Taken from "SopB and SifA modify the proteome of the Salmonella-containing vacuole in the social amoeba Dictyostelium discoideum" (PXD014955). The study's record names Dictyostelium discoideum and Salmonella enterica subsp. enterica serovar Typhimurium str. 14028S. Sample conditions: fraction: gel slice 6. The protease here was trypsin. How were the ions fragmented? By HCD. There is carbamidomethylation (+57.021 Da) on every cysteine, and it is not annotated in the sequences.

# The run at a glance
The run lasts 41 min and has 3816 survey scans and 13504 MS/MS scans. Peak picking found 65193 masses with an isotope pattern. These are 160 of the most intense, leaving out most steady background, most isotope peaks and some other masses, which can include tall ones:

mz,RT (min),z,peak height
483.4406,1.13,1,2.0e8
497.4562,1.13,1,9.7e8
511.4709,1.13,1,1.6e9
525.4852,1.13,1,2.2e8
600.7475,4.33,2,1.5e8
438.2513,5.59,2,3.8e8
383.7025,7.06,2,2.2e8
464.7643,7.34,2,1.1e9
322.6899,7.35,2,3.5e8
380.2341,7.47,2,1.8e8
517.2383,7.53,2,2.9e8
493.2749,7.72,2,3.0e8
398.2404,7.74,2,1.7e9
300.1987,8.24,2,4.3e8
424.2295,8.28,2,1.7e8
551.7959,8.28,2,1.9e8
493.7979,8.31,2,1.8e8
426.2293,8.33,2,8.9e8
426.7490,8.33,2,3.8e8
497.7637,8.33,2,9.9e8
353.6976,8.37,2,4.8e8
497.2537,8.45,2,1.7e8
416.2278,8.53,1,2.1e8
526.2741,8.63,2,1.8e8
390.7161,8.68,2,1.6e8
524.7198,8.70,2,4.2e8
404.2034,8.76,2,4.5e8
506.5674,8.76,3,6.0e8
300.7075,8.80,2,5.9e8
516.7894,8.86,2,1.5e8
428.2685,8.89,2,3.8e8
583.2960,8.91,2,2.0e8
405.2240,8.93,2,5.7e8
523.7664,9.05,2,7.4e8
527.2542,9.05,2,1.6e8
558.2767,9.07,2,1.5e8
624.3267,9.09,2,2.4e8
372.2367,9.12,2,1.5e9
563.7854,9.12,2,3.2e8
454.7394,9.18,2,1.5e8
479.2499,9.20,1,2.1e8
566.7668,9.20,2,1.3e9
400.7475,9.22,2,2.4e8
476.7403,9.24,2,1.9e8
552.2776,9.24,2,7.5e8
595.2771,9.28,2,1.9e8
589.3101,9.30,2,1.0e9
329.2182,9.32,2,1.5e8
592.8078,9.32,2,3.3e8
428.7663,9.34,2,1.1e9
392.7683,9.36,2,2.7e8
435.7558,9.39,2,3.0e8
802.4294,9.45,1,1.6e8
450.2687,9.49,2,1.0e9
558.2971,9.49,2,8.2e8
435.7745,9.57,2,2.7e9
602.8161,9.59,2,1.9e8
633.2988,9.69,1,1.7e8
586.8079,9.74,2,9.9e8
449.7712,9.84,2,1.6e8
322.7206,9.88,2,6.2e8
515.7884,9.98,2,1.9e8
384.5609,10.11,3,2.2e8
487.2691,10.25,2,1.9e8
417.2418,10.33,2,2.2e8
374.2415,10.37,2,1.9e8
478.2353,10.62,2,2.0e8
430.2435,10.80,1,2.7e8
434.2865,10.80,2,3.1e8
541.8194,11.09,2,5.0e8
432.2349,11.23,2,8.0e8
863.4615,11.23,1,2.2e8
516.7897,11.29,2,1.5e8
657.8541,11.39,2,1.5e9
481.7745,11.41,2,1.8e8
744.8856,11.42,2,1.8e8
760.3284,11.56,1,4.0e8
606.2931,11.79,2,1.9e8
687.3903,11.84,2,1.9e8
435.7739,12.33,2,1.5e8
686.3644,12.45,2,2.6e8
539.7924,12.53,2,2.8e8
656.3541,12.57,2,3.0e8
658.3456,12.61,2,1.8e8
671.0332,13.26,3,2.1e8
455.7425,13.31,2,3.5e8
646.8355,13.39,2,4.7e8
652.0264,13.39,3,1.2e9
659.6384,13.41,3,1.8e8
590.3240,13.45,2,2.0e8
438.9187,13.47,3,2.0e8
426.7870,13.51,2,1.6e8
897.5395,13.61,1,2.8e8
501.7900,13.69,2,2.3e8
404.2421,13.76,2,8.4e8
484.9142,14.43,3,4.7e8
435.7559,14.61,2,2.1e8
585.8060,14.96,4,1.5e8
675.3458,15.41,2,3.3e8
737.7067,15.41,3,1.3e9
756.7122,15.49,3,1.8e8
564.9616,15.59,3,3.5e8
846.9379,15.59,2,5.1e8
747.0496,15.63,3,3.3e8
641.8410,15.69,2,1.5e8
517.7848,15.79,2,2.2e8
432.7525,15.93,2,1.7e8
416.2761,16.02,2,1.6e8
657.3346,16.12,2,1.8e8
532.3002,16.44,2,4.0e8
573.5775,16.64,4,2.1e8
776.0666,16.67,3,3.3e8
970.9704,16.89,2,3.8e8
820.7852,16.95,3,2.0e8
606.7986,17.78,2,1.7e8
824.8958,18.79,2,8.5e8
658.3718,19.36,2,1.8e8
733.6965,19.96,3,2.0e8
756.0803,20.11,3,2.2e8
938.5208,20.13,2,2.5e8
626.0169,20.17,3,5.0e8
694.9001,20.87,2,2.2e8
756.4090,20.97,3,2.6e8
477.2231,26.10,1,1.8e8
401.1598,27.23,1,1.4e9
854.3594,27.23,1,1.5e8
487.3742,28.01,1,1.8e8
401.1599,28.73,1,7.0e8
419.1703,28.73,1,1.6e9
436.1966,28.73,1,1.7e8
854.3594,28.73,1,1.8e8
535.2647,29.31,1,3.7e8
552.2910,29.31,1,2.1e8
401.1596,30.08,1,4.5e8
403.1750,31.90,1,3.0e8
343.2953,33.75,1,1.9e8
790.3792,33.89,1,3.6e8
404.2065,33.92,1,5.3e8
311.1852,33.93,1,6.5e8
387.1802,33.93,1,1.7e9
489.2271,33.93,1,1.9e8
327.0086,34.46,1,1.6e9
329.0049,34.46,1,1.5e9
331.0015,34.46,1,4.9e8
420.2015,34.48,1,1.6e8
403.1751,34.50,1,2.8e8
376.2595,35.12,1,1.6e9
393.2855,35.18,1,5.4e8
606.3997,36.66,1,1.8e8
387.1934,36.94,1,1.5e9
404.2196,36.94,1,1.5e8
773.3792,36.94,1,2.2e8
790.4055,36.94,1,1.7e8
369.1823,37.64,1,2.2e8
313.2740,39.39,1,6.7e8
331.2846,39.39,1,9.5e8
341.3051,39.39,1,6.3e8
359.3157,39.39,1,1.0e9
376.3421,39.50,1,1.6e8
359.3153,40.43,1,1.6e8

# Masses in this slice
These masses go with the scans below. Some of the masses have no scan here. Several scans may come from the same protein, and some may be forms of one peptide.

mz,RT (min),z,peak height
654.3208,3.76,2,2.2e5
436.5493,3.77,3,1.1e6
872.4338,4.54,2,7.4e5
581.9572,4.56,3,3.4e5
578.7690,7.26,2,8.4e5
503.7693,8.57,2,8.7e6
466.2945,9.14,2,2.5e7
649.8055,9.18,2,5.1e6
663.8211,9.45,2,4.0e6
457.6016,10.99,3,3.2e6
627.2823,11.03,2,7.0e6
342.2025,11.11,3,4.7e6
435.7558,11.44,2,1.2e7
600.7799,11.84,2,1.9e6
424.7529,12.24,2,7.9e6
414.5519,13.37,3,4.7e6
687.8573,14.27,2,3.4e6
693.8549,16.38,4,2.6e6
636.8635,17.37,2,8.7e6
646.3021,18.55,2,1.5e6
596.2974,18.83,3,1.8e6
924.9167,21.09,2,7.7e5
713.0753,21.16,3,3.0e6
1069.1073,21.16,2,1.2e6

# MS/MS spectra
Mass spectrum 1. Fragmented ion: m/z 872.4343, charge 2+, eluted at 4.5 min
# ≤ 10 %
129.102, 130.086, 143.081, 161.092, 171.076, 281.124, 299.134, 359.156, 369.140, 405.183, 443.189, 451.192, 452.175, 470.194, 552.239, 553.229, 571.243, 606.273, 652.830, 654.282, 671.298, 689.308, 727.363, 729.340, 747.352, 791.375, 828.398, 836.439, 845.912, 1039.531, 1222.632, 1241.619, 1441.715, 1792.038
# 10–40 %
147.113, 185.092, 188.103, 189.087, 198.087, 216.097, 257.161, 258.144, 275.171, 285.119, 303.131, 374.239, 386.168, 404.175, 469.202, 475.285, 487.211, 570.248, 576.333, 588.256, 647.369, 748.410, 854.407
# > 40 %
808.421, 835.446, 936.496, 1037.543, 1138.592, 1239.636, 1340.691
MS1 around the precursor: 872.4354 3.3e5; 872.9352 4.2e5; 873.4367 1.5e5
Best match: TSNTTTTTTSTATTVQK
ID confidence: very high, 99%
Close rivals: none close
Protein: Uncharacterized protein (emg1, Q7KWM6)
Peak labels: 129.102 (y1-H2O) | 130.086 (y1-NH3) | 147.113 (y1) | 161.092 (a2) | 171.076 (b2-H2O) | 188.103 (int. NT-CO) | 189.087 (b2) | 198.087 (int. NT-H2O) | 216.097 (int. NT) | 257.161 (y2-H2O) | 258.144 (y2-NH3) | 275.171 (y2) | 285.119 (b3-H2O) | 303.131 (b3) | 374.239 (y3) | 386.168 (b4-H2O) | 404.175 (b4) | 475.285 (y4) | 487.211 (b5-H2O) | 576.333 (y5) | 588.256 (b6-H2O) | 606.273 (b6) | 647.369 (y6) | 689.308 (b7-H2O) | 748.410 (y7) | 835.446 (y8) | 936.496 (y9) | 1037.543 (y10) | 1138.592 (y11) | 1239.636 (y12) | 1340.691 (y13) | 1441.715 (y14)

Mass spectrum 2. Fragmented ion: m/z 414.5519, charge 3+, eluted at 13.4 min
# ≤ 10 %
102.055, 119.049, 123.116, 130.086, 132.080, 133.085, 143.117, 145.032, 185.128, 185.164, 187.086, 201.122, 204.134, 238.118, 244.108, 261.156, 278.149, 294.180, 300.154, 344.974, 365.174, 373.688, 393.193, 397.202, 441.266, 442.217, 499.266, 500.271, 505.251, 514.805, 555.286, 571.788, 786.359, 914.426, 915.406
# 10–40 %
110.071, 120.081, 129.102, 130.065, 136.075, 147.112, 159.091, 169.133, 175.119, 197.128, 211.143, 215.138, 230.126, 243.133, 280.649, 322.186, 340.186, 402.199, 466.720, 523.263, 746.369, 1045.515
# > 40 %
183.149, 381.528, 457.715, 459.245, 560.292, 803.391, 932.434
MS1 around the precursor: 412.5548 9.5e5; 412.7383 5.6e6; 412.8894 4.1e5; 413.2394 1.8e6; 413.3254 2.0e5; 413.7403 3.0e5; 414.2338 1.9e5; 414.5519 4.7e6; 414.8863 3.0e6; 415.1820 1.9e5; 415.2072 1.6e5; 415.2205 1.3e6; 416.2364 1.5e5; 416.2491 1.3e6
Best match: VPLEGWTHFR
ID confidence: very high, 99%
Close rivals: none close
Protein: GTPase-activating Rap/Ran-GAP domain-like protein 3 (DDB_G0284065, Q54Q75)
Peak labels: 102.055 (immonium E) | 110.071 (immonium H) | 120.081 (immonium F) | 159.091 (immonium W) | 169.133 (a2) | 175.119 (y1) | 183.149 (int. PL-CO) | 197.128 (b2) | 211.143 (int. PL) | 215.138 (int. LE-CO) | 230.126 (y3²⁺) | 243.133 (int. LE) | 244.108 (int. GW) | 280.649 (y4²⁺) | 300.154 (int. LEG) | 322.186 (y2) | 340.186 (int. PLE) | 365.174 (y5-NH3²⁺) | 373.688 (y5²⁺) | 381.528 (y9³⁺) | 393.193 (y6-H2O²⁺) | 402.199 (y6²⁺) | 442.217 (y3-NH3) | 457.715 (y7-H2O²⁺) | 459.245 (y3) | 466.720 (y7²⁺) | 523.263 (y8²⁺) | 560.292 (y4) | 571.788 (y9²⁺) | 746.369 (y5) | 786.359 (y6-NH3) | 803.391 (y6) | 914.426 (y7-H2O) | 915.406 (y7-NH3) | 932.434 (y7) | 1045.515 (y8)

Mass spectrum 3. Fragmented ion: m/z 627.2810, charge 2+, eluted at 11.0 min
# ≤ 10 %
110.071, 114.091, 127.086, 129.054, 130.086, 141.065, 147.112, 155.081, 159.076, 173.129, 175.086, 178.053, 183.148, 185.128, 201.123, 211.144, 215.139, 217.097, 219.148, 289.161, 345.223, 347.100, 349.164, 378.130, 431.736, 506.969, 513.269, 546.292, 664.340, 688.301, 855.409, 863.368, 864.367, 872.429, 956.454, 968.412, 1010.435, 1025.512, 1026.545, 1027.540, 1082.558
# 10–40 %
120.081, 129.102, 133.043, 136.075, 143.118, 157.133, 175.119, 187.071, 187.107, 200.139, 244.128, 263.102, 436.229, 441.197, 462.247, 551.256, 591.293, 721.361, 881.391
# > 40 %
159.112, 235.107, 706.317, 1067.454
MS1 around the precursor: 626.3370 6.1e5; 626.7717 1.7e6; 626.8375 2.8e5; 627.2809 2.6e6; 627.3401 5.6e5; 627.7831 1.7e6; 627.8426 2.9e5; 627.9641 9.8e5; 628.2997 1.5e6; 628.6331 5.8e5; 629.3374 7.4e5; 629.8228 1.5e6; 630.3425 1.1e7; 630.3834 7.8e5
Best match: SVGECGLDFNR
ID confidence: very high, 99%
Close rivals: none close
Protein: TatD-related DNAse (DDB_G0269630, Q55DK1)
Peak labels: 120.081 (immonium F) | 133.043 (immonium C(cam)) | 159.076 (int. GE-CO) | 159.112 (a2) | 175.119 (y1) | 187.071 (int. GE) | 187.107 (b2) | 235.107 (int. DF-CO) | 244.128 (b3) | 263.102 (int. DF) | 289.161 (y2) | 347.100 (int. GEC) | 436.229 (y3) | 441.197 (y7²⁺) | 551.256 (y4) | 664.340 (y5) | 721.361 (y6) | 864.367 (y7-NH3) | 881.391 (y7) | 1010.435 (y8) | 1067.454 (y9)

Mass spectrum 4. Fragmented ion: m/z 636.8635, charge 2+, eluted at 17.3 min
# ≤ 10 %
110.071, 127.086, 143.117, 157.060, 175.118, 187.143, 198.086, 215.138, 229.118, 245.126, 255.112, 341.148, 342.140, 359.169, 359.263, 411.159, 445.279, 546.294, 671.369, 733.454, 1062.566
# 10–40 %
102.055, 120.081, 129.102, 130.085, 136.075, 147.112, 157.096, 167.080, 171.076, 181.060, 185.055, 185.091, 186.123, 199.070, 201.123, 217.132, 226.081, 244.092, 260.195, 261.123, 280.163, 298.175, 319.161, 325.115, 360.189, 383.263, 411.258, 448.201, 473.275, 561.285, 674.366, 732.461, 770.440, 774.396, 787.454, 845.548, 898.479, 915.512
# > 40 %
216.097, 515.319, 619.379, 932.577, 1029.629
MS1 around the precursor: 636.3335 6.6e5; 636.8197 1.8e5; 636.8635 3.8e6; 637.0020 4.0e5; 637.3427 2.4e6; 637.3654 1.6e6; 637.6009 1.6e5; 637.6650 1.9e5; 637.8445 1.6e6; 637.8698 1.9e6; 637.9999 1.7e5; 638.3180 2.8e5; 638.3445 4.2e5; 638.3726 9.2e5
Best match: NEPSLLPYVLK
ID confidence: very high, 99%
Close rivals: none close
Protein: TatD-related DNAse (DDB_G0269630, Q55DK1)
Peak labels: 102.055 (immonium E) | 129.102 (y1-H2O) | 130.085 (y1-NH3) | 136.075 (immonium Y) | 147.112 (y1) | 157.096 (int. PS-CO) | 167.080 (int. PS-H2O) | 185.091 (int. PS) | 201.123 (int. SL) | 216.097 (a2) | 226.081 (b2-H2O) | 244.092 (b2) | 260.195 (y2) | 261.123 (int. PY) | 280.163 (int. PSL-H2O) | 298.175 (int. PSL) | 341.148 (b3) | 359.263 (y3) | 360.189 (int. PYV) | 411.258 (int. PSLL) | 473.275 (int. LPYV) | 515.319 (y9²⁺) | 619.379 (y5) | 671.369 (int. PSLLPY) | 732.461 (y6) | 845.548 (y7) | 932.577 (y8) | 1029.629 (y9)

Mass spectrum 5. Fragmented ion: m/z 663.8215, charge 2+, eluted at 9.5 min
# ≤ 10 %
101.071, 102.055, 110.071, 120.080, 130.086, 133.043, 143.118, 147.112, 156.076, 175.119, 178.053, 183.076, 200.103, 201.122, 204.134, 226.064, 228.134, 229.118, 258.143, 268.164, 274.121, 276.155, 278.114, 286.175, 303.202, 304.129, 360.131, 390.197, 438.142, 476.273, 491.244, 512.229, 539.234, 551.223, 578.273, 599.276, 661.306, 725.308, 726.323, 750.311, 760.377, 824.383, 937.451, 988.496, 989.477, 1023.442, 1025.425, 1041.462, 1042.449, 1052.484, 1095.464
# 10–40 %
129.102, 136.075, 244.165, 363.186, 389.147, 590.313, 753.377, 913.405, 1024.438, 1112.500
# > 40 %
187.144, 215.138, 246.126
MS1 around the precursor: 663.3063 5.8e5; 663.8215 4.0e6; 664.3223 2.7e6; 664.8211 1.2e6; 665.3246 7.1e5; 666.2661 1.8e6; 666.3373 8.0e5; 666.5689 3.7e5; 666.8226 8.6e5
Best match: TLAQCYNISEK
ID confidence: very high, 99%
Close rivals: none close
Protein: TatD-related DNAse (DDB_G0269630, Q55DK1)
Peak labels: 101.071 (immonium Q) | 102.055 (immonium E) | 129.102 (y1-H2O) | 130.086 (y1-NH3) | 133.043 (immonium C(cam)) | 136.075 (immonium Y) | 147.112 (y1) | 187.144 (a2) | 200.103 (int. AQ) | 201.122 (int. IS) | 215.138 (b2) | 228.134 (int. NI) | 258.143 (y2-H2O) | 268.164 (b3-H2O) | 276.155 (y2) | 278.114 (int. YN) | 286.175 (b3) | 360.131 (int. AQC) | 363.186 (y3) | 438.142 (int. CYN) | 476.273 (y4) | 512.229 (y8-H2O²⁺) | 551.223 (int. CYNI) | 590.313 (y5) | 753.377 (y6) | 913.405 (y7) | 1024.438 (y8-NH3) | 1041.462 (y8) | 1095.464 (y9-NH3) | 1112.500 (y9)

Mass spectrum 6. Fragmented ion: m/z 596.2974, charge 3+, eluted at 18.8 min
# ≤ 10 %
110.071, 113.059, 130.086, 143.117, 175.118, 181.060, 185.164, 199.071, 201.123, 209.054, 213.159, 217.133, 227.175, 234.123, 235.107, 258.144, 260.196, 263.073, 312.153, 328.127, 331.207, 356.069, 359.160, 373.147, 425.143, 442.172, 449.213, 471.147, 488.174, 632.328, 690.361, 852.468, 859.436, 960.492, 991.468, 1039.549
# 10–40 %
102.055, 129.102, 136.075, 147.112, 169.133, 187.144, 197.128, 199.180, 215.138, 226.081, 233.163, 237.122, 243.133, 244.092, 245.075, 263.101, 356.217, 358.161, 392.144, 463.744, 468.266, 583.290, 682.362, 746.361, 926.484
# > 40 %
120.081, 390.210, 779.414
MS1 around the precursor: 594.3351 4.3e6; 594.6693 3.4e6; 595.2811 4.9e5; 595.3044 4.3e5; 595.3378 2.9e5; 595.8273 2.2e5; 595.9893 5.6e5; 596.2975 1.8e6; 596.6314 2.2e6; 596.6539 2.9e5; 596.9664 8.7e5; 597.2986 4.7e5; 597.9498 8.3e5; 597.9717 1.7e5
Best match: ENFDELLFPVDHVGR
ID confidence: very high, 99%
Close rivals: none close
Protein: Phenylalanine--tRNA ligase, mitochondrial (mpheS, Q86A68)
Peak labels: 102.055 (a1) | 110.071 (immonium H) | 120.081 (immonium F) | 169.133 (int. PV-CO) | 175.118 (y1) | 197.128 (int. PV) | 199.180 (int. LL-CO) | 215.138 (int. EL-CO) | 226.081 (b2-H2O) | 227.175 (int. LL) | 235.107 (int. FD-CO) | 243.133 (int. EL) | 244.092 (b2) | 245.075 (int. DE) | 263.101 (int. FD) | 312.153 (int. PVD) | 331.207 (y3) | 356.217 (int. ELL) | 358.161 (int. DEL) | 373.147 (b3-H2O) | 390.210 (y7²⁺) | 392.144 (int. FDE) | 449.213 (int. PVDH) | 463.744 (y8²⁺) | 468.266 (y4) | 488.174 (b4-H2O) | 583.290 (y5) | 682.362 (y6) | 779.414 (y7) | 926.484 (y8)

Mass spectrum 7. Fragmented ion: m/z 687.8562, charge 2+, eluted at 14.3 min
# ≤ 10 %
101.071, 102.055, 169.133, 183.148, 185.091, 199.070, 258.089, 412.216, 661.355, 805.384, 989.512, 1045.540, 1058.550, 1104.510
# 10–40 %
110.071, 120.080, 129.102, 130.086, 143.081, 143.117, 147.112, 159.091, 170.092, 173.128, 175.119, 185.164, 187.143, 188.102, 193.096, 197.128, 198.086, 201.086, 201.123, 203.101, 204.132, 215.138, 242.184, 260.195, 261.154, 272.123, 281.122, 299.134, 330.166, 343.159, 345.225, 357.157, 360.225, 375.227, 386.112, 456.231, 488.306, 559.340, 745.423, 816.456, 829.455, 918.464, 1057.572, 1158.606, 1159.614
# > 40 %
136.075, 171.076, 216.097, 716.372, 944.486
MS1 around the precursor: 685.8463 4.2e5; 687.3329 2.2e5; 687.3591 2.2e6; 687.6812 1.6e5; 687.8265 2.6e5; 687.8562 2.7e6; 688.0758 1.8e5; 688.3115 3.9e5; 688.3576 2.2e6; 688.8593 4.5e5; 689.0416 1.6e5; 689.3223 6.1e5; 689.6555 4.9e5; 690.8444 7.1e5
Best match: NTTIDIPCVVGGK with an M+1 precursor
ID confidence: high, 90%
Close rivals: none close
Protein: Delta-1-pyrroline-5-carboxylate dehydrogenase, mitochondrial (DDB_G0283293, Q54RA2)
Peak labels: 129.102 (y1-H2O) | 130.086 (y1-NH3) | 147.112 (y1) | 188.102 (a2) | 198.086 (b2-H2O) | 199.070 (b2-NH3) | 204.132 (y2) | 216.097 (b2) | 261.154 (y3) | 299.134 (b3-H2O) | 330.166 (int. TID) | 357.157 (int. PCV) | 360.225 (y4) | 412.216 (b4-H2O) | 716.372 (y7) | 829.455 (y8) | 944.486 (y9) | 1057.572 (y10) | 1158.606 (y11) | 1159.614 (y11 M+1)

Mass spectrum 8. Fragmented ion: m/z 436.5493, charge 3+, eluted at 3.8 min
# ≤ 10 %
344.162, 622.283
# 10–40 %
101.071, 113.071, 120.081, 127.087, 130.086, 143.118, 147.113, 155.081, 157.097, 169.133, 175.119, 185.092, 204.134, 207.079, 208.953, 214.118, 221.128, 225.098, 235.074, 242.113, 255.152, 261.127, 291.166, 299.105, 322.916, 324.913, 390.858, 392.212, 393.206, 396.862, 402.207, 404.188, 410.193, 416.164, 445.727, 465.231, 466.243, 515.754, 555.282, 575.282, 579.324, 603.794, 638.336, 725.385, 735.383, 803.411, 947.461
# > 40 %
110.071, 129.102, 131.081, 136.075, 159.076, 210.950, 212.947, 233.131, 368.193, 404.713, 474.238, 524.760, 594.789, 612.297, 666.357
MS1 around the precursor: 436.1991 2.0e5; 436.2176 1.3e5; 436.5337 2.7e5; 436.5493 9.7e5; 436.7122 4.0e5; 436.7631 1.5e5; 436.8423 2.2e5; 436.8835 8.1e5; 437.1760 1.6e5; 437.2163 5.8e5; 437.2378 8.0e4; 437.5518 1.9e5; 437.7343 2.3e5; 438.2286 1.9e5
Best match: TGTTGSHSIYQR
ID confidence: very high, 99%
Close rivals: none close
Protein: GTPase-activating Rap/Ran-GAP domain-like protein 3 (DDB_G0284065, Q54Q75)
Peak labels: 101.071 (immonium Q) | 110.071 (immonium H) | 131.081 (a2) | 136.075 (immonium Y) | 159.076 (b2) | 175.119 (y1) | 242.113 (b3-H2O) | 393.206 (y6-H2O²⁺) | 402.207 (y6²⁺) | 445.727 (y7²⁺) | 465.231 (y8-H2O²⁺) | 466.243 (y3) | 474.238 (y8²⁺) | 515.754 (y9-H2O²⁺) | 524.760 (y9²⁺) | 575.282 (y10²⁺) | 579.324 (y4) | 594.789 (y11-H2O²⁺) | 603.794 (y11²⁺) | 666.357 (y5) | 803.411 (y6) | 947.461 (y8)

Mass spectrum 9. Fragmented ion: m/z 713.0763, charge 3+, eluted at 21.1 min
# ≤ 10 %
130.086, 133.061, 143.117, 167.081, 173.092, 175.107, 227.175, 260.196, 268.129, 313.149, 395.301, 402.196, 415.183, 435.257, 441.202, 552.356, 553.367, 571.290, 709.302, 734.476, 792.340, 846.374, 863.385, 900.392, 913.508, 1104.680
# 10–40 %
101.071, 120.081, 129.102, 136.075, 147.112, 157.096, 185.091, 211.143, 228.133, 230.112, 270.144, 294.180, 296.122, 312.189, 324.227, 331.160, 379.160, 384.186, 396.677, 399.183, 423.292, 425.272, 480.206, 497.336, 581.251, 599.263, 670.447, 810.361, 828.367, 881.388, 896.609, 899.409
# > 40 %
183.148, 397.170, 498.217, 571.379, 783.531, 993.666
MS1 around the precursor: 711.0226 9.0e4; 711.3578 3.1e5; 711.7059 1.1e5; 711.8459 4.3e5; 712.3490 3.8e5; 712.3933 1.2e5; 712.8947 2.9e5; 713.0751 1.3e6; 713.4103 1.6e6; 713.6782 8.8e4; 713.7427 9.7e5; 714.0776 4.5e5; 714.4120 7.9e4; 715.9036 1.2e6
Best match: [Gln->pyro-Glu]-QTTTTTQTAVQPILVPTIIK
ID confidence: high, 90%
Close rivals: none close
Protein: TatD-related DNAse (DDB_G0269630, Q55DK1)
Peak labels: 101.071 (immonium Q) | 129.102 (y1-H2O) | 130.086 (y1-NH3) | 147.112 (y1) | 173.092 (int. TA) | 183.148 (int. PI-CO) | 185.091 (a2) | 211.143 (int. PI) | 227.175 (int. IL) | 228.133 (int. VQ) | 230.112 (int. TQ) | 260.196 (y2) | 294.180 (int. PTI-H2O) | 296.122 (b3-H2O) | 312.189 (int. PTI) | 313.149 (int. TTQ-H2O) | 324.227 (int. PIL) | 331.160 (int. TTQ) | 397.170 (b4-H2O) | 402.196 (int. TQTA) | 415.183 (b4) | 423.292 (int. PILV) | 425.272 (int. PTII) | 497.336 (y9²⁺) | 498.217 (b5-H2O) | 552.356 (y10-H2O²⁺) | 553.367 (y5-H2O) | 571.379 (y5) | 599.263 (b6-H2O) | 670.447 (y6) | 783.531 (y7) | 828.367 (b8-H2O) | 846.374 (b8) | 896.609 (y8) | 899.409 (b9-H2O) | 900.392 (b9-NH3) | 993.666 (y9)

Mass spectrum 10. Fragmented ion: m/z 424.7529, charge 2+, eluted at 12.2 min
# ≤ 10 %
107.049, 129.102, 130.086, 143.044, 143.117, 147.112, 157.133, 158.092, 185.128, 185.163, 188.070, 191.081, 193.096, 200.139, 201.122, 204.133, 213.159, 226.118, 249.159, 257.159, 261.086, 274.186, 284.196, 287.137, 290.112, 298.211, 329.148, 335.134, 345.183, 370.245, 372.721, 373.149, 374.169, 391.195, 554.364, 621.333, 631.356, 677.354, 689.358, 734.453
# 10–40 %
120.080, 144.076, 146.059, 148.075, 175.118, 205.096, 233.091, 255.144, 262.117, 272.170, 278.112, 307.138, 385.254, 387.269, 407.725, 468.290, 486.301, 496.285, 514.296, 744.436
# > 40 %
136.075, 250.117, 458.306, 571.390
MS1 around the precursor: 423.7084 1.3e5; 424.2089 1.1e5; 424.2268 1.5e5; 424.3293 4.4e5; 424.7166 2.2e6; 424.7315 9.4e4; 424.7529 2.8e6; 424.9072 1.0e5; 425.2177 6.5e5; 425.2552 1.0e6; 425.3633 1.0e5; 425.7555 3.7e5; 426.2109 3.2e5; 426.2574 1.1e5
Best match: NYLALVR
ID confidence: very high, 99%
Close rivals: none close
Protein: GTPase-activating Rap/Ran-GAP domain-like protein 3 (DDB_G0284065, Q54Q75)
Peak labels: 136.075 (immonium Y) | 157.133 (int. LA-CO) | 158.092 (y1-NH3) | 175.118 (y1) | 185.128 (int. LA) | 185.163 (int. LV-CO) | 213.159 (int. LV) | 250.117 (a2) | 257.159 (y2-NH3) | 261.086 (b2-NH3) | 274.186 (y2) | 278.112 (b2) | 284.196 (int. ALV) | 298.211 (int. LAL) | 370.245 (y3-NH3) | 374.169 (b3-NH3) | 387.269 (y3) | 391.195 (b3) | 458.306 (y4) | 554.364 (y5-NH3) | 571.390 (y5) | 734.453 (y6)

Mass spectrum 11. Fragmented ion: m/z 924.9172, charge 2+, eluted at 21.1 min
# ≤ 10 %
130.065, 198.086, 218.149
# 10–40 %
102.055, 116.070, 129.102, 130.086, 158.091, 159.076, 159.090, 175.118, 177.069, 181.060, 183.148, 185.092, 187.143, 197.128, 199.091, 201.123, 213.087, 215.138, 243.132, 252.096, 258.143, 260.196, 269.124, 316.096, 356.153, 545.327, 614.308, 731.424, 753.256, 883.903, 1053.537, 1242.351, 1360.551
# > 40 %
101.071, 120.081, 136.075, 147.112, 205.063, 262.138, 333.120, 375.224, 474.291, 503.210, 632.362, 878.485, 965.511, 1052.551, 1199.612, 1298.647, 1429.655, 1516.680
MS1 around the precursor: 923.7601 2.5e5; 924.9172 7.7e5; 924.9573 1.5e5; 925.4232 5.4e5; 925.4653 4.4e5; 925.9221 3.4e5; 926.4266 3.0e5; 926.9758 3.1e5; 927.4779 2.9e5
Best match: M[Oxidation]GQSDDFSSFVSAVIDK
ID confidence: very high, 99%
Close rivals: none close
Protein: Delta-1-pyrroline-5-carboxylate dehydrogenase, mitochondrial (DDB_G0283293, Q54RA2)
Peak labels: 101.071 (immonium Q) | 120.081 (immonium F) | 129.102 (y1-H2O) | 130.086 (y1-NH3) | 147.112 (y1) | 159.076 (int. SA) | 177.069 (a2) | 205.063 (b2) | 258.143 (int. VSA) | 262.138 (y2) | 269.124 (b3-CH4SO) | 316.096 (b3-NH3) | 333.120 (b3) | 356.153 (b4-CH4SO) | 375.224 (y3) | 474.291 (y4) | 545.327 (y5) | 632.362 (y6) | 731.424 (y7) | 878.485 (y8) | 965.511 (y9) | 1052.551 (y10) | 1199.612 (y11) | 1429.655 (y13) | 1516.680 (y14)

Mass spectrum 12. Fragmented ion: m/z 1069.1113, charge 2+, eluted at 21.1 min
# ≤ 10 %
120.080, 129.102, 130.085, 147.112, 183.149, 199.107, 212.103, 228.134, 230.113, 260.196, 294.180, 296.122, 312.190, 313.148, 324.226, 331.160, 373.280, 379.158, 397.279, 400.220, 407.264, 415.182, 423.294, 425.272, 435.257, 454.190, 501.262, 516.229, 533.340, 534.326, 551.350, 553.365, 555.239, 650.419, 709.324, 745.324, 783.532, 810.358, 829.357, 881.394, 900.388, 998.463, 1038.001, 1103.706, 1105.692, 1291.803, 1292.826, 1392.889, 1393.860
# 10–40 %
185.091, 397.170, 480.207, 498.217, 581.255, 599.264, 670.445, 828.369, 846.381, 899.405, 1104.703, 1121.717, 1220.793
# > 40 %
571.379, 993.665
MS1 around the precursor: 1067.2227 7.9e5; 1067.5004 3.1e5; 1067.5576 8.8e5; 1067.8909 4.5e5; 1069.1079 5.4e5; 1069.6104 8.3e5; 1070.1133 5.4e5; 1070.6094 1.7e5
Same neutral mass as scan 9, at another charge and at about the same time. Shared peaks include that scan's b4, b8, y1, y2, y5, y6, y7 and y9.
Best match: [Gln->pyro-Glu]-QTTTTTQTAVQPILVPTIIK
ID confidence: very high, 99%
Close rivals: none close
Protein: TatD-related DNAse (DDB_G0269630, Q55DK1)
Peak labels: 129.102 (y1-H2O) | 130.085 (y1-NH3) | 147.112 (y1) | 185.091 (a2) | 199.107 (int. PT) | 212.103 (int. TQ-H2O) | 228.134 (int. VQ) | 230.113 (int. TQ) | 260.196 (y2) | 294.180 (int. PTI-H2O) | 296.122 (b3-H2O) | 312.190 (int. PTI) | 313.148 (int. TTQ-H2O) | 324.226 (int. PIL) | 331.160 (int. TTQ) | 373.280 (y3) | 397.170 (b4-H2O) | 400.220 (int. QTAV) | 415.182 (b4) | 423.294 (int. PILV) | 425.272 (int. PTII) | 498.217 (b5-H2O) | 516.229 (b5) | 553.365 (y5-H2O) | 571.379 (y5) | 599.264 (b6-H2O) | 670.445 (y6) | 783.532 (y7) | 828.369 (b8-H2O) | 829.357 (b8-NH3) | 846.381 (b8) | 899.405 (b9-H2O) | 900.388 (b9-NH3) | 993.665 (y9) | 1103.706 (y10-H2O) | 1104.703 (y10-NH3) | 1121.717 (y10) | 1220.793 (y11) | 1392.889 (y13)

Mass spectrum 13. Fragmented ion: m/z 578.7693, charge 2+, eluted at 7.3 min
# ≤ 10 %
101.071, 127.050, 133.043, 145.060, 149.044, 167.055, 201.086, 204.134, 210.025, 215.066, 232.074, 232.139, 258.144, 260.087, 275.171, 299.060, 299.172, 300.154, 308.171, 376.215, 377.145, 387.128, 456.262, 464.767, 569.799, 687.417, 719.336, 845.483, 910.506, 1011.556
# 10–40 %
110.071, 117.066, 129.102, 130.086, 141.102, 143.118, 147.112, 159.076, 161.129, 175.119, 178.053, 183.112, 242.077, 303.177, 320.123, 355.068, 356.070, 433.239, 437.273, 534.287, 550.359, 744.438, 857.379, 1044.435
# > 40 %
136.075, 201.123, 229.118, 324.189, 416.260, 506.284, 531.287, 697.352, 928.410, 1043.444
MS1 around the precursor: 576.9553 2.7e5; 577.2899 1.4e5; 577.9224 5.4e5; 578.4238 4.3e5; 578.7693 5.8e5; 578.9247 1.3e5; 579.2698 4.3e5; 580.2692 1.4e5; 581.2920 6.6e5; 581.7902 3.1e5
Best match: IDACYTGTQK
ID confidence: very high, 99%
Close rivals: none close
Protein: Serine--pyruvate aminotransferase (agxt, Q54GT6)
Peak labels: 101.071 (immonium Q) | 129.102 (y1-H2O) | 130.086 (y1-NH3) | 133.043 (immonium C(cam)) | 136.075 (immonium Y) | 147.112 (y1) | 201.123 (a2) | 229.118 (b2) | 258.144 (y2-NH3) | 275.171 (y2) | 300.154 (b3) | 376.215 (y3) | 433.239 (y4) | 534.287 (y5) | 697.352 (y6) | 857.379 (y7) | 928.410 (y8) | 1043.444 (y9)

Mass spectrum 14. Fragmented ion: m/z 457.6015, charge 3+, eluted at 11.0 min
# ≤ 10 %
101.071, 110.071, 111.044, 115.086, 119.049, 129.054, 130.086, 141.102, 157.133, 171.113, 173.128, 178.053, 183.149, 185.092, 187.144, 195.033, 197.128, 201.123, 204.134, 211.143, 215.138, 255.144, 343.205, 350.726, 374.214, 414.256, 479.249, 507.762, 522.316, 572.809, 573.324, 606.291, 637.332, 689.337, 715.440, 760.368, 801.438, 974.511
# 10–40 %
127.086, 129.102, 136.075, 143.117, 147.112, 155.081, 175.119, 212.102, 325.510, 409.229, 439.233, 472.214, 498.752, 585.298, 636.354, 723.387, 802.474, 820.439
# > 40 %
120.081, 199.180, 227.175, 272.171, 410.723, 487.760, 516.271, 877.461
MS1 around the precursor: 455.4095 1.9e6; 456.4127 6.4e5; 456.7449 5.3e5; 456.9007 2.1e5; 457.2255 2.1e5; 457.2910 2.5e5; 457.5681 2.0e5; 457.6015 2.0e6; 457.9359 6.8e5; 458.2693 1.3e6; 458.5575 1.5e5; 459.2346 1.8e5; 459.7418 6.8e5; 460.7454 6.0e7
Best match: LLLGPGPSNLHPR
ID confidence: very high, 99%
Close rivals: none close
Protein: Serine--pyruvate aminotransferase (agxt, Q54GT6)
Peak labels: 110.071 (immonium H) | 127.086 (int. GP-CO) | 143.117 (int. LG-CO) | 155.081 (int. GP) | 171.113 (int. LG) | 175.119 (y1) | 185.092 (int. PS) | 199.180 (a2) | 212.102 (int. GPG) | 227.175 (b2) | 255.144 (y2-NH3) | 272.171 (y2) | 409.229 (y3) | 410.723 (y7²⁺) | 439.233 (y8²⁺) | 479.249 (y9-NH3²⁺) | 487.760 (y9²⁺) | 507.762 (y10-NH3²⁺) | 516.271 (y10²⁺) | 522.316 (y4) | 572.809 (y11²⁺) | 636.354 (y5) | 723.387 (y6) | 820.439 (y7) | 877.461 (y8) | 974.511 (y9)

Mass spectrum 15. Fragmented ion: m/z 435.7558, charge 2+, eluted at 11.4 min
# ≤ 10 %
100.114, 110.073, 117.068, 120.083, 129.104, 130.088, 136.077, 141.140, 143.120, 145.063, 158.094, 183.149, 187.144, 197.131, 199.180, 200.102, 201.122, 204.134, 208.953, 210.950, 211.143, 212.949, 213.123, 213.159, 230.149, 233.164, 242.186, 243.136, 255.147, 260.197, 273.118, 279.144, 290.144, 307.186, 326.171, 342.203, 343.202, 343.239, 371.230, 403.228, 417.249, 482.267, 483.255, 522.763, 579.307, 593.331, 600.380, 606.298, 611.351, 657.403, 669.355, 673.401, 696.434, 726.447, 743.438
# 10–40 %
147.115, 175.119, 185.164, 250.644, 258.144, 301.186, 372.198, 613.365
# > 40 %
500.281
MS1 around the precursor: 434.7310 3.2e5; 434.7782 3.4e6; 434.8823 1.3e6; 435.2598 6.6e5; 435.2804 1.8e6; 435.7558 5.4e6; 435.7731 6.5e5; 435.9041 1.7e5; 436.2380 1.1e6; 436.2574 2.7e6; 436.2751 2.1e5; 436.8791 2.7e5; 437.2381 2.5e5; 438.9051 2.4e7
Best match: SGIIPLDR
ID confidence: high, 90%
Close rivals: none close
Protein: TatD-related DNAse (DDB_G0269630, Q55DK1)
Peak labels: 117.068 (a2) | 145.063 (b2) | 158.094 (y1-NH3) | 175.119 (y1) | 183.149 (int. IP-CO) | 211.143 (int. IP) | 230.149 (a3) | 250.644 (y4²⁺) | 258.144 (b3) | 273.118 (y2-NH3) | 290.144 (y2) | 307.186 (y5²⁺) | 326.171 (int. PLD) | 371.230 (b4) | 403.228 (y3) | 482.267 (y4-H2O) | 483.255 (y4-NH3) | 500.281 (y4) | 613.365 (y5) | 726.447 (y6)

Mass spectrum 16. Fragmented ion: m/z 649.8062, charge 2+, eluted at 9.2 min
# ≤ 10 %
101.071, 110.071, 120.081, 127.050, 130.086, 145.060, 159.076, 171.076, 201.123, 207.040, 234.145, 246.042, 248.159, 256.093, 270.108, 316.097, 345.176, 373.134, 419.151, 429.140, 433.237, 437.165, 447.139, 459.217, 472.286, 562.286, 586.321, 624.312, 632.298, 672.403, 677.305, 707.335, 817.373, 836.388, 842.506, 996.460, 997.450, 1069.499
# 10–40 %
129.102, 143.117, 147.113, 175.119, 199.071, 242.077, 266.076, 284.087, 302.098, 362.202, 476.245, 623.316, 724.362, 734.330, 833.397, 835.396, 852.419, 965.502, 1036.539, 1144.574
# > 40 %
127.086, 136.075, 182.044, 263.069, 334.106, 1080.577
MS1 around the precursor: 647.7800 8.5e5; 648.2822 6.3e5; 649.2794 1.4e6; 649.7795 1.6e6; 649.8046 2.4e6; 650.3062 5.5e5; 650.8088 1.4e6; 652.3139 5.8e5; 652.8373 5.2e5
Best match: DM[Oxidation]ALQTFNNTK
ID confidence: very high, 99%
Close rivals: none close
Protein: TatD-related DNAse (DDB_G0269630, Q55DK1)
Peak labels: 101.071 (immonium Q) | 120.081 (immonium F) | 129.102 (y1-H2O) | 130.086 (y1-NH3) | 147.113 (y1) | 199.071 (b2-CH4SO) | 248.159 (y2) | 263.069 (b2) | 270.108 (b3-CH4SO) | 316.097 (b3-H2O) | 334.106 (b3) | 345.176 (y3-NH3) | 362.202 (y3) | 459.217 (y4-NH3) | 476.245 (y4) | 623.316 (y5) | 707.335 (y6-NH3) | 724.362 (y6) | 835.396 (y7-NH3) | 852.419 (y7) | 965.502 (y8) | 1036.539 (y9)

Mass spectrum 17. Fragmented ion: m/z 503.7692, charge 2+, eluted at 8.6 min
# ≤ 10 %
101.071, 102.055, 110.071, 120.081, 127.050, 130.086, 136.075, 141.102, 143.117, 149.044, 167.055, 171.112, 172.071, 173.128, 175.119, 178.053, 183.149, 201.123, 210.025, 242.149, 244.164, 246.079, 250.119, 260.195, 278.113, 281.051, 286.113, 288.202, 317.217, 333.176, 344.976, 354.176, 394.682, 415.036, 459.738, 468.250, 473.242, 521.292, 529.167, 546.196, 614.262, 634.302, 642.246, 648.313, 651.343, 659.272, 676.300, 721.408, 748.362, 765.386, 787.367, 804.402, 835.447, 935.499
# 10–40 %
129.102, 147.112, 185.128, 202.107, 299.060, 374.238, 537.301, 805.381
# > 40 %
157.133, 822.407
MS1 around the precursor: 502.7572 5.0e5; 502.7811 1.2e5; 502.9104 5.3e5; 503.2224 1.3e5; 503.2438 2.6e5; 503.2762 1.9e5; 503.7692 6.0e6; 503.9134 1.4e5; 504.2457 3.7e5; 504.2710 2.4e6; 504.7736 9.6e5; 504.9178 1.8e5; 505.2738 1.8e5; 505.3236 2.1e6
Best match: ALGNNYGGLK
ID confidence: very high, 99%
Close rivals: none close
Protein: GTPase-activating Rap/Ran-GAP domain-like protein 3 (DDB_G0284065, Q54Q75)
Peak labels: 129.102 (y1-H2O) | 130.086 (y1-NH3) | 136.075 (immonium Y) | 143.117 (int. LG-CO) | 147.112 (y1) | 157.133 (a2) | 171.112 (int. LG) | 172.071 (int. GN) | 185.128 (b2) | 242.149 (b3) | 250.119 (int. NY-CO) | 260.195 (y2) | 278.113 (int. NY) | 286.113 (int. GNN) | 317.217 (y3) | 374.238 (y4) | 459.738 (y9-NH3²⁺) | 468.250 (y9²⁺) | 537.301 (y5) | 651.343 (y6) | 748.362 (y7-NH3) | 765.386 (y7) | 805.381 (y8-NH3) | 822.407 (y8) | 935.499 (y9)

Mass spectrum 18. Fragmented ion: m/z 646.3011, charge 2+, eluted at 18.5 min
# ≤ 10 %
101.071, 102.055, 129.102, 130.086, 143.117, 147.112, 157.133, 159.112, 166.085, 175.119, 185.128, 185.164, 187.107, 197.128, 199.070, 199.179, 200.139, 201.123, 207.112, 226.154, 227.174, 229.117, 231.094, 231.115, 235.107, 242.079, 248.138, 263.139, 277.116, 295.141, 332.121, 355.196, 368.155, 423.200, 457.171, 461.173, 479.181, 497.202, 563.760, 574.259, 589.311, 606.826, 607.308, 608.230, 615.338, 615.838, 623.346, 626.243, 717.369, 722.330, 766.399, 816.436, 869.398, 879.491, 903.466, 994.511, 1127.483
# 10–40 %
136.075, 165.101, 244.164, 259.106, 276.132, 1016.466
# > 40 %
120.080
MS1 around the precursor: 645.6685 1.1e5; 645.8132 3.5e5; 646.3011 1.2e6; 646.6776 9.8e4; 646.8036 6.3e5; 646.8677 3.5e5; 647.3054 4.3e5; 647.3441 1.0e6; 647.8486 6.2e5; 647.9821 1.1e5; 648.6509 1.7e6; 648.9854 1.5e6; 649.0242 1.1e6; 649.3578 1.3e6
Best match: FQFFDSFEPK
ID confidence: high, 95%
Close rivals: none close
Protein: Phenylalanine--tRNA ligase, mitochondrial (mpheS, Q86A68)
Peak labels: 101.071 (immonium Q) | 102.055 (immonium E) | 120.080 (immonium F) | 129.102 (y1-H2O) | 130.086 (y1-NH3) | 147.112 (y1) | 207.112 (int. SF-CO) | 226.154 (y2-H2O) | 235.107 (int. SF) | 244.164 (y2) | 248.138 (a2) | 259.106 (b2-NH3) | 276.132 (b2) | 277.116 (int. FE) | 295.141 (int. FF) | 355.196 (y3-H2O) | 423.200 (b3) | 497.202 (int. FFDS) | 563.760 (y9-H2O²⁺) | 607.308 (y5) | 722.330 (y6) | 869.398 (y7) | 1016.466 (y8) | 1127.483 (b9-H2O)

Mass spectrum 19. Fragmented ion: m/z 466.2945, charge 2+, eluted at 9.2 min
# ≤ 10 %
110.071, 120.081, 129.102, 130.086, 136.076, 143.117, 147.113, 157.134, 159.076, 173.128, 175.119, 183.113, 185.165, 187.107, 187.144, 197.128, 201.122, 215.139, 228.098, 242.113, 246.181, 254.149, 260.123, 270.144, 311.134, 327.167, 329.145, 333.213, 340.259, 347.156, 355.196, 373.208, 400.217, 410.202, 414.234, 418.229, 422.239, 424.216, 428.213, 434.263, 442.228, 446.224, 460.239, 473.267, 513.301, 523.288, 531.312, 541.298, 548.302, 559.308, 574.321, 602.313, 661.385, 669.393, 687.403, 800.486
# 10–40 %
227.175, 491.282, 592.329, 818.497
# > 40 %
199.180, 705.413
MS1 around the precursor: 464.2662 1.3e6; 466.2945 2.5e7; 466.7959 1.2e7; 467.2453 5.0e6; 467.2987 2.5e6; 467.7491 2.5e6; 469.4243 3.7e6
Best match: IIITGTSVK
ID confidence: very high, 99%
Close rivals: none close
Protein: TatD-related DNAse (DDB_G0269630, Q55DK1)
Peak labels: 129.102 (y1-H2O) | 130.086 (y1-NH3) | 147.113 (y1) | 159.076 (int. TG) | 187.107 (int. SV) | 187.144 (int. IT-CO) | 197.128 (int. IT-H2O) | 199.180 (a2) | 215.139 (int. IT) | 227.175 (b2) | 242.113 (int. TGT-H2O) | 246.181 (y2) | 260.123 (int. TGT) | 333.213 (y3) | 340.259 (b3) | 347.156 (int. TGTS) | 373.208 (int. ITGT) | 434.263 (y4) | 473.267 (y5-H2O) | 491.282 (y5) | 574.321 (y6-H2O) | 592.329 (y6) | 687.403 (y7-H2O) | 705.413 (y7) | 800.486 (y8-H2O) | 818.497 (y8)

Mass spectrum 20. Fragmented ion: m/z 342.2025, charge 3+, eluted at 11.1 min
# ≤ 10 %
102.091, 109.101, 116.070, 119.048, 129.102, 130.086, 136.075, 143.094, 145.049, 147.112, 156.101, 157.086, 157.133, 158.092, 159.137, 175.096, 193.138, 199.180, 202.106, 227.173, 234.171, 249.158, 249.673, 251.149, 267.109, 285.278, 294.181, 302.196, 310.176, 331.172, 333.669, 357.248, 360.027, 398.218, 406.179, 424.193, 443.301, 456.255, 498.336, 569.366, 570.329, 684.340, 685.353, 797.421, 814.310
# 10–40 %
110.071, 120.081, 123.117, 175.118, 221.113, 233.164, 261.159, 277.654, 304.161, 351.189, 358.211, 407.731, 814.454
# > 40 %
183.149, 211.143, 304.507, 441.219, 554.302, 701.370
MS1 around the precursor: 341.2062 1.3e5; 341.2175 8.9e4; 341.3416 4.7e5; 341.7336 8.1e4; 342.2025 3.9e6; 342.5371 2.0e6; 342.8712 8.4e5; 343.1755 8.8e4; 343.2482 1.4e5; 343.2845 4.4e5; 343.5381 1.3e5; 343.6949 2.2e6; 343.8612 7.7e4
Best match: LPLFIHER
ID confidence: very high, 99%
Close rivals: none close
Protein: TatD-related DNAse (DDB_G0269630, Q55DK1)
Peak labels: 110.071 (immonium H) | 120.081 (immonium F) | 158.092 (y1-NH3) | 175.118 (y1) | 183.149 (a2) | 211.143 (b2) | 221.113 (y3²⁺) | 233.164 (int. LF-CO) | 251.149 (int. IH) | 261.159 (int. LF) | 267.109 (int. HE) | 277.654 (y4²⁺) | 304.161 (y2) | 304.507 (y7³⁺) | 351.189 (y5²⁺) | 358.211 (int. PLF) | 398.218 (int. FIH) | 407.731 (y6²⁺) | 424.193 (y3-NH3) | 441.219 (y3) | 456.255 (y7²⁺) | 554.302 (y4) | 684.340 (y5-NH3) | 701.370 (y5) | 797.421 (y6-NH3) | 814.454 (y6)

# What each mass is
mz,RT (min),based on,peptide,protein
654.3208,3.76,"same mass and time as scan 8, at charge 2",TGTTGSHSIYQR,GTPase-activating Rap/Ran-GAP domain-like protein 3 (Q54Q75)
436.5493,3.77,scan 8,TGTTGSHSIYQR,GTPase-activating Rap/Ran-GAP domain-like protein 3 (Q54Q75)
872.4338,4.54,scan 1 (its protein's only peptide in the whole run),TSNTTTTTTSTATTVQK,emg1 (rests on one peptide)
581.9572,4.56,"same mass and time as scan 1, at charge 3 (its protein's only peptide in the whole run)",TSNTTTTTTSTATTVQK,emg1 (rests on one peptide)
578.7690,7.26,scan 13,IDACYTGTQK,agxt
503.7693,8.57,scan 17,ALGNNYGGLK,GTPase-activating Rap/Ran-GAP domain-like protein 3 (Q54Q75)
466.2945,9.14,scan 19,IIITGTSVK,TatD-related DNAse (Q55DK1)
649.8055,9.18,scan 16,DM[Oxidation]ALQTFNNTK,TatD-related DNAse (Q55DK1)
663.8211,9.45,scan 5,TLAQCYNISEK,TatD-related DNAse (Q55DK1)
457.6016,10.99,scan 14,LLLGPGPSNLHPR,agxt
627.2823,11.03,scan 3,SVGECGLDFNR,TatD-related DNAse (Q55DK1)
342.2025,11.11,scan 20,LPLFIHER,TatD-related DNAse (Q55DK1)
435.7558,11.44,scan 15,SGIIPLDR,TatD-related DNAse (Q55DK1)
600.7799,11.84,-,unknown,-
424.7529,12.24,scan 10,NYLALVR,GTPase-activating Rap/Ran-GAP domain-like protein 3 (Q54Q75)
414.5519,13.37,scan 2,VPLEGWTHFR,GTPase-activating Rap/Ran-GAP domain-like protein 3 (Q54Q75)
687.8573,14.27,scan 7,NTTIDIPCVVGGK with an M+1 precursor,DDB_G0283293
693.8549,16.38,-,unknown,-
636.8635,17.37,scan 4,NEPSLLPYVLK,TatD-related DNAse (Q55DK1)
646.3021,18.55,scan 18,FQFFDSFEPK,mpheS
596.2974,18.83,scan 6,ENFDELLFPVDHVGR,mpheS
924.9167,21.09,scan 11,M[Oxidation]GQSDDFSSFVSAVIDK,DDB_G0283293
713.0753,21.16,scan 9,[Gln->pyro-Glu]-QTTTTTQTAVQPILVPTIIK,TatD-related DNAse (Q55DK1)
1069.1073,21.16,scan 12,[Gln->pyro-Glu]-QTTTTTQTAVQPILVPTIIK,TatD-related DNAse (Q55DK1)

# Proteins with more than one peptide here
- Scans 2, 8, 10 and 17: 4 peptides of GTPase-activating Rap/Ran-GAP domain-like protein 3 (DDB_G0284065, Q54Q75). These scans cover residues 80-86, 122-131, 192-201 and 208-219 of its 366 residues.
- Scans 3, 4, 5, 9, 12, 15, 16, 19 and 20: 8 peptides of TatD-related DNAse (DDB_G0269630, Q55DK1). These scans cover residues 36-55, 93-101, 164-174, 198-205, 270-277 and 310-342 of its 348 residues.
- Scans 6 and 18: 2 peptides of Phenylalanine--tRNA ligase, mitochondrial (mpheS, Q86A68). These scans cover residues 94-103 and 108-122 of its 454 residues.
- Scans 7 and 11: 2 peptides of Delta-1-pyrroline-5-carboxylate dehydrogenase, mitochondrial (DDB_G0283293, Q54RA2). These scans cover residues 48-60 and 369-385 of its 558 residues.
- Scans 13 and 14: 2 peptides of Serine--pyruvate aminotransferase (agxt, Q54GT6). These scans cover residues 20-32 and 196-205 of its 407 residues.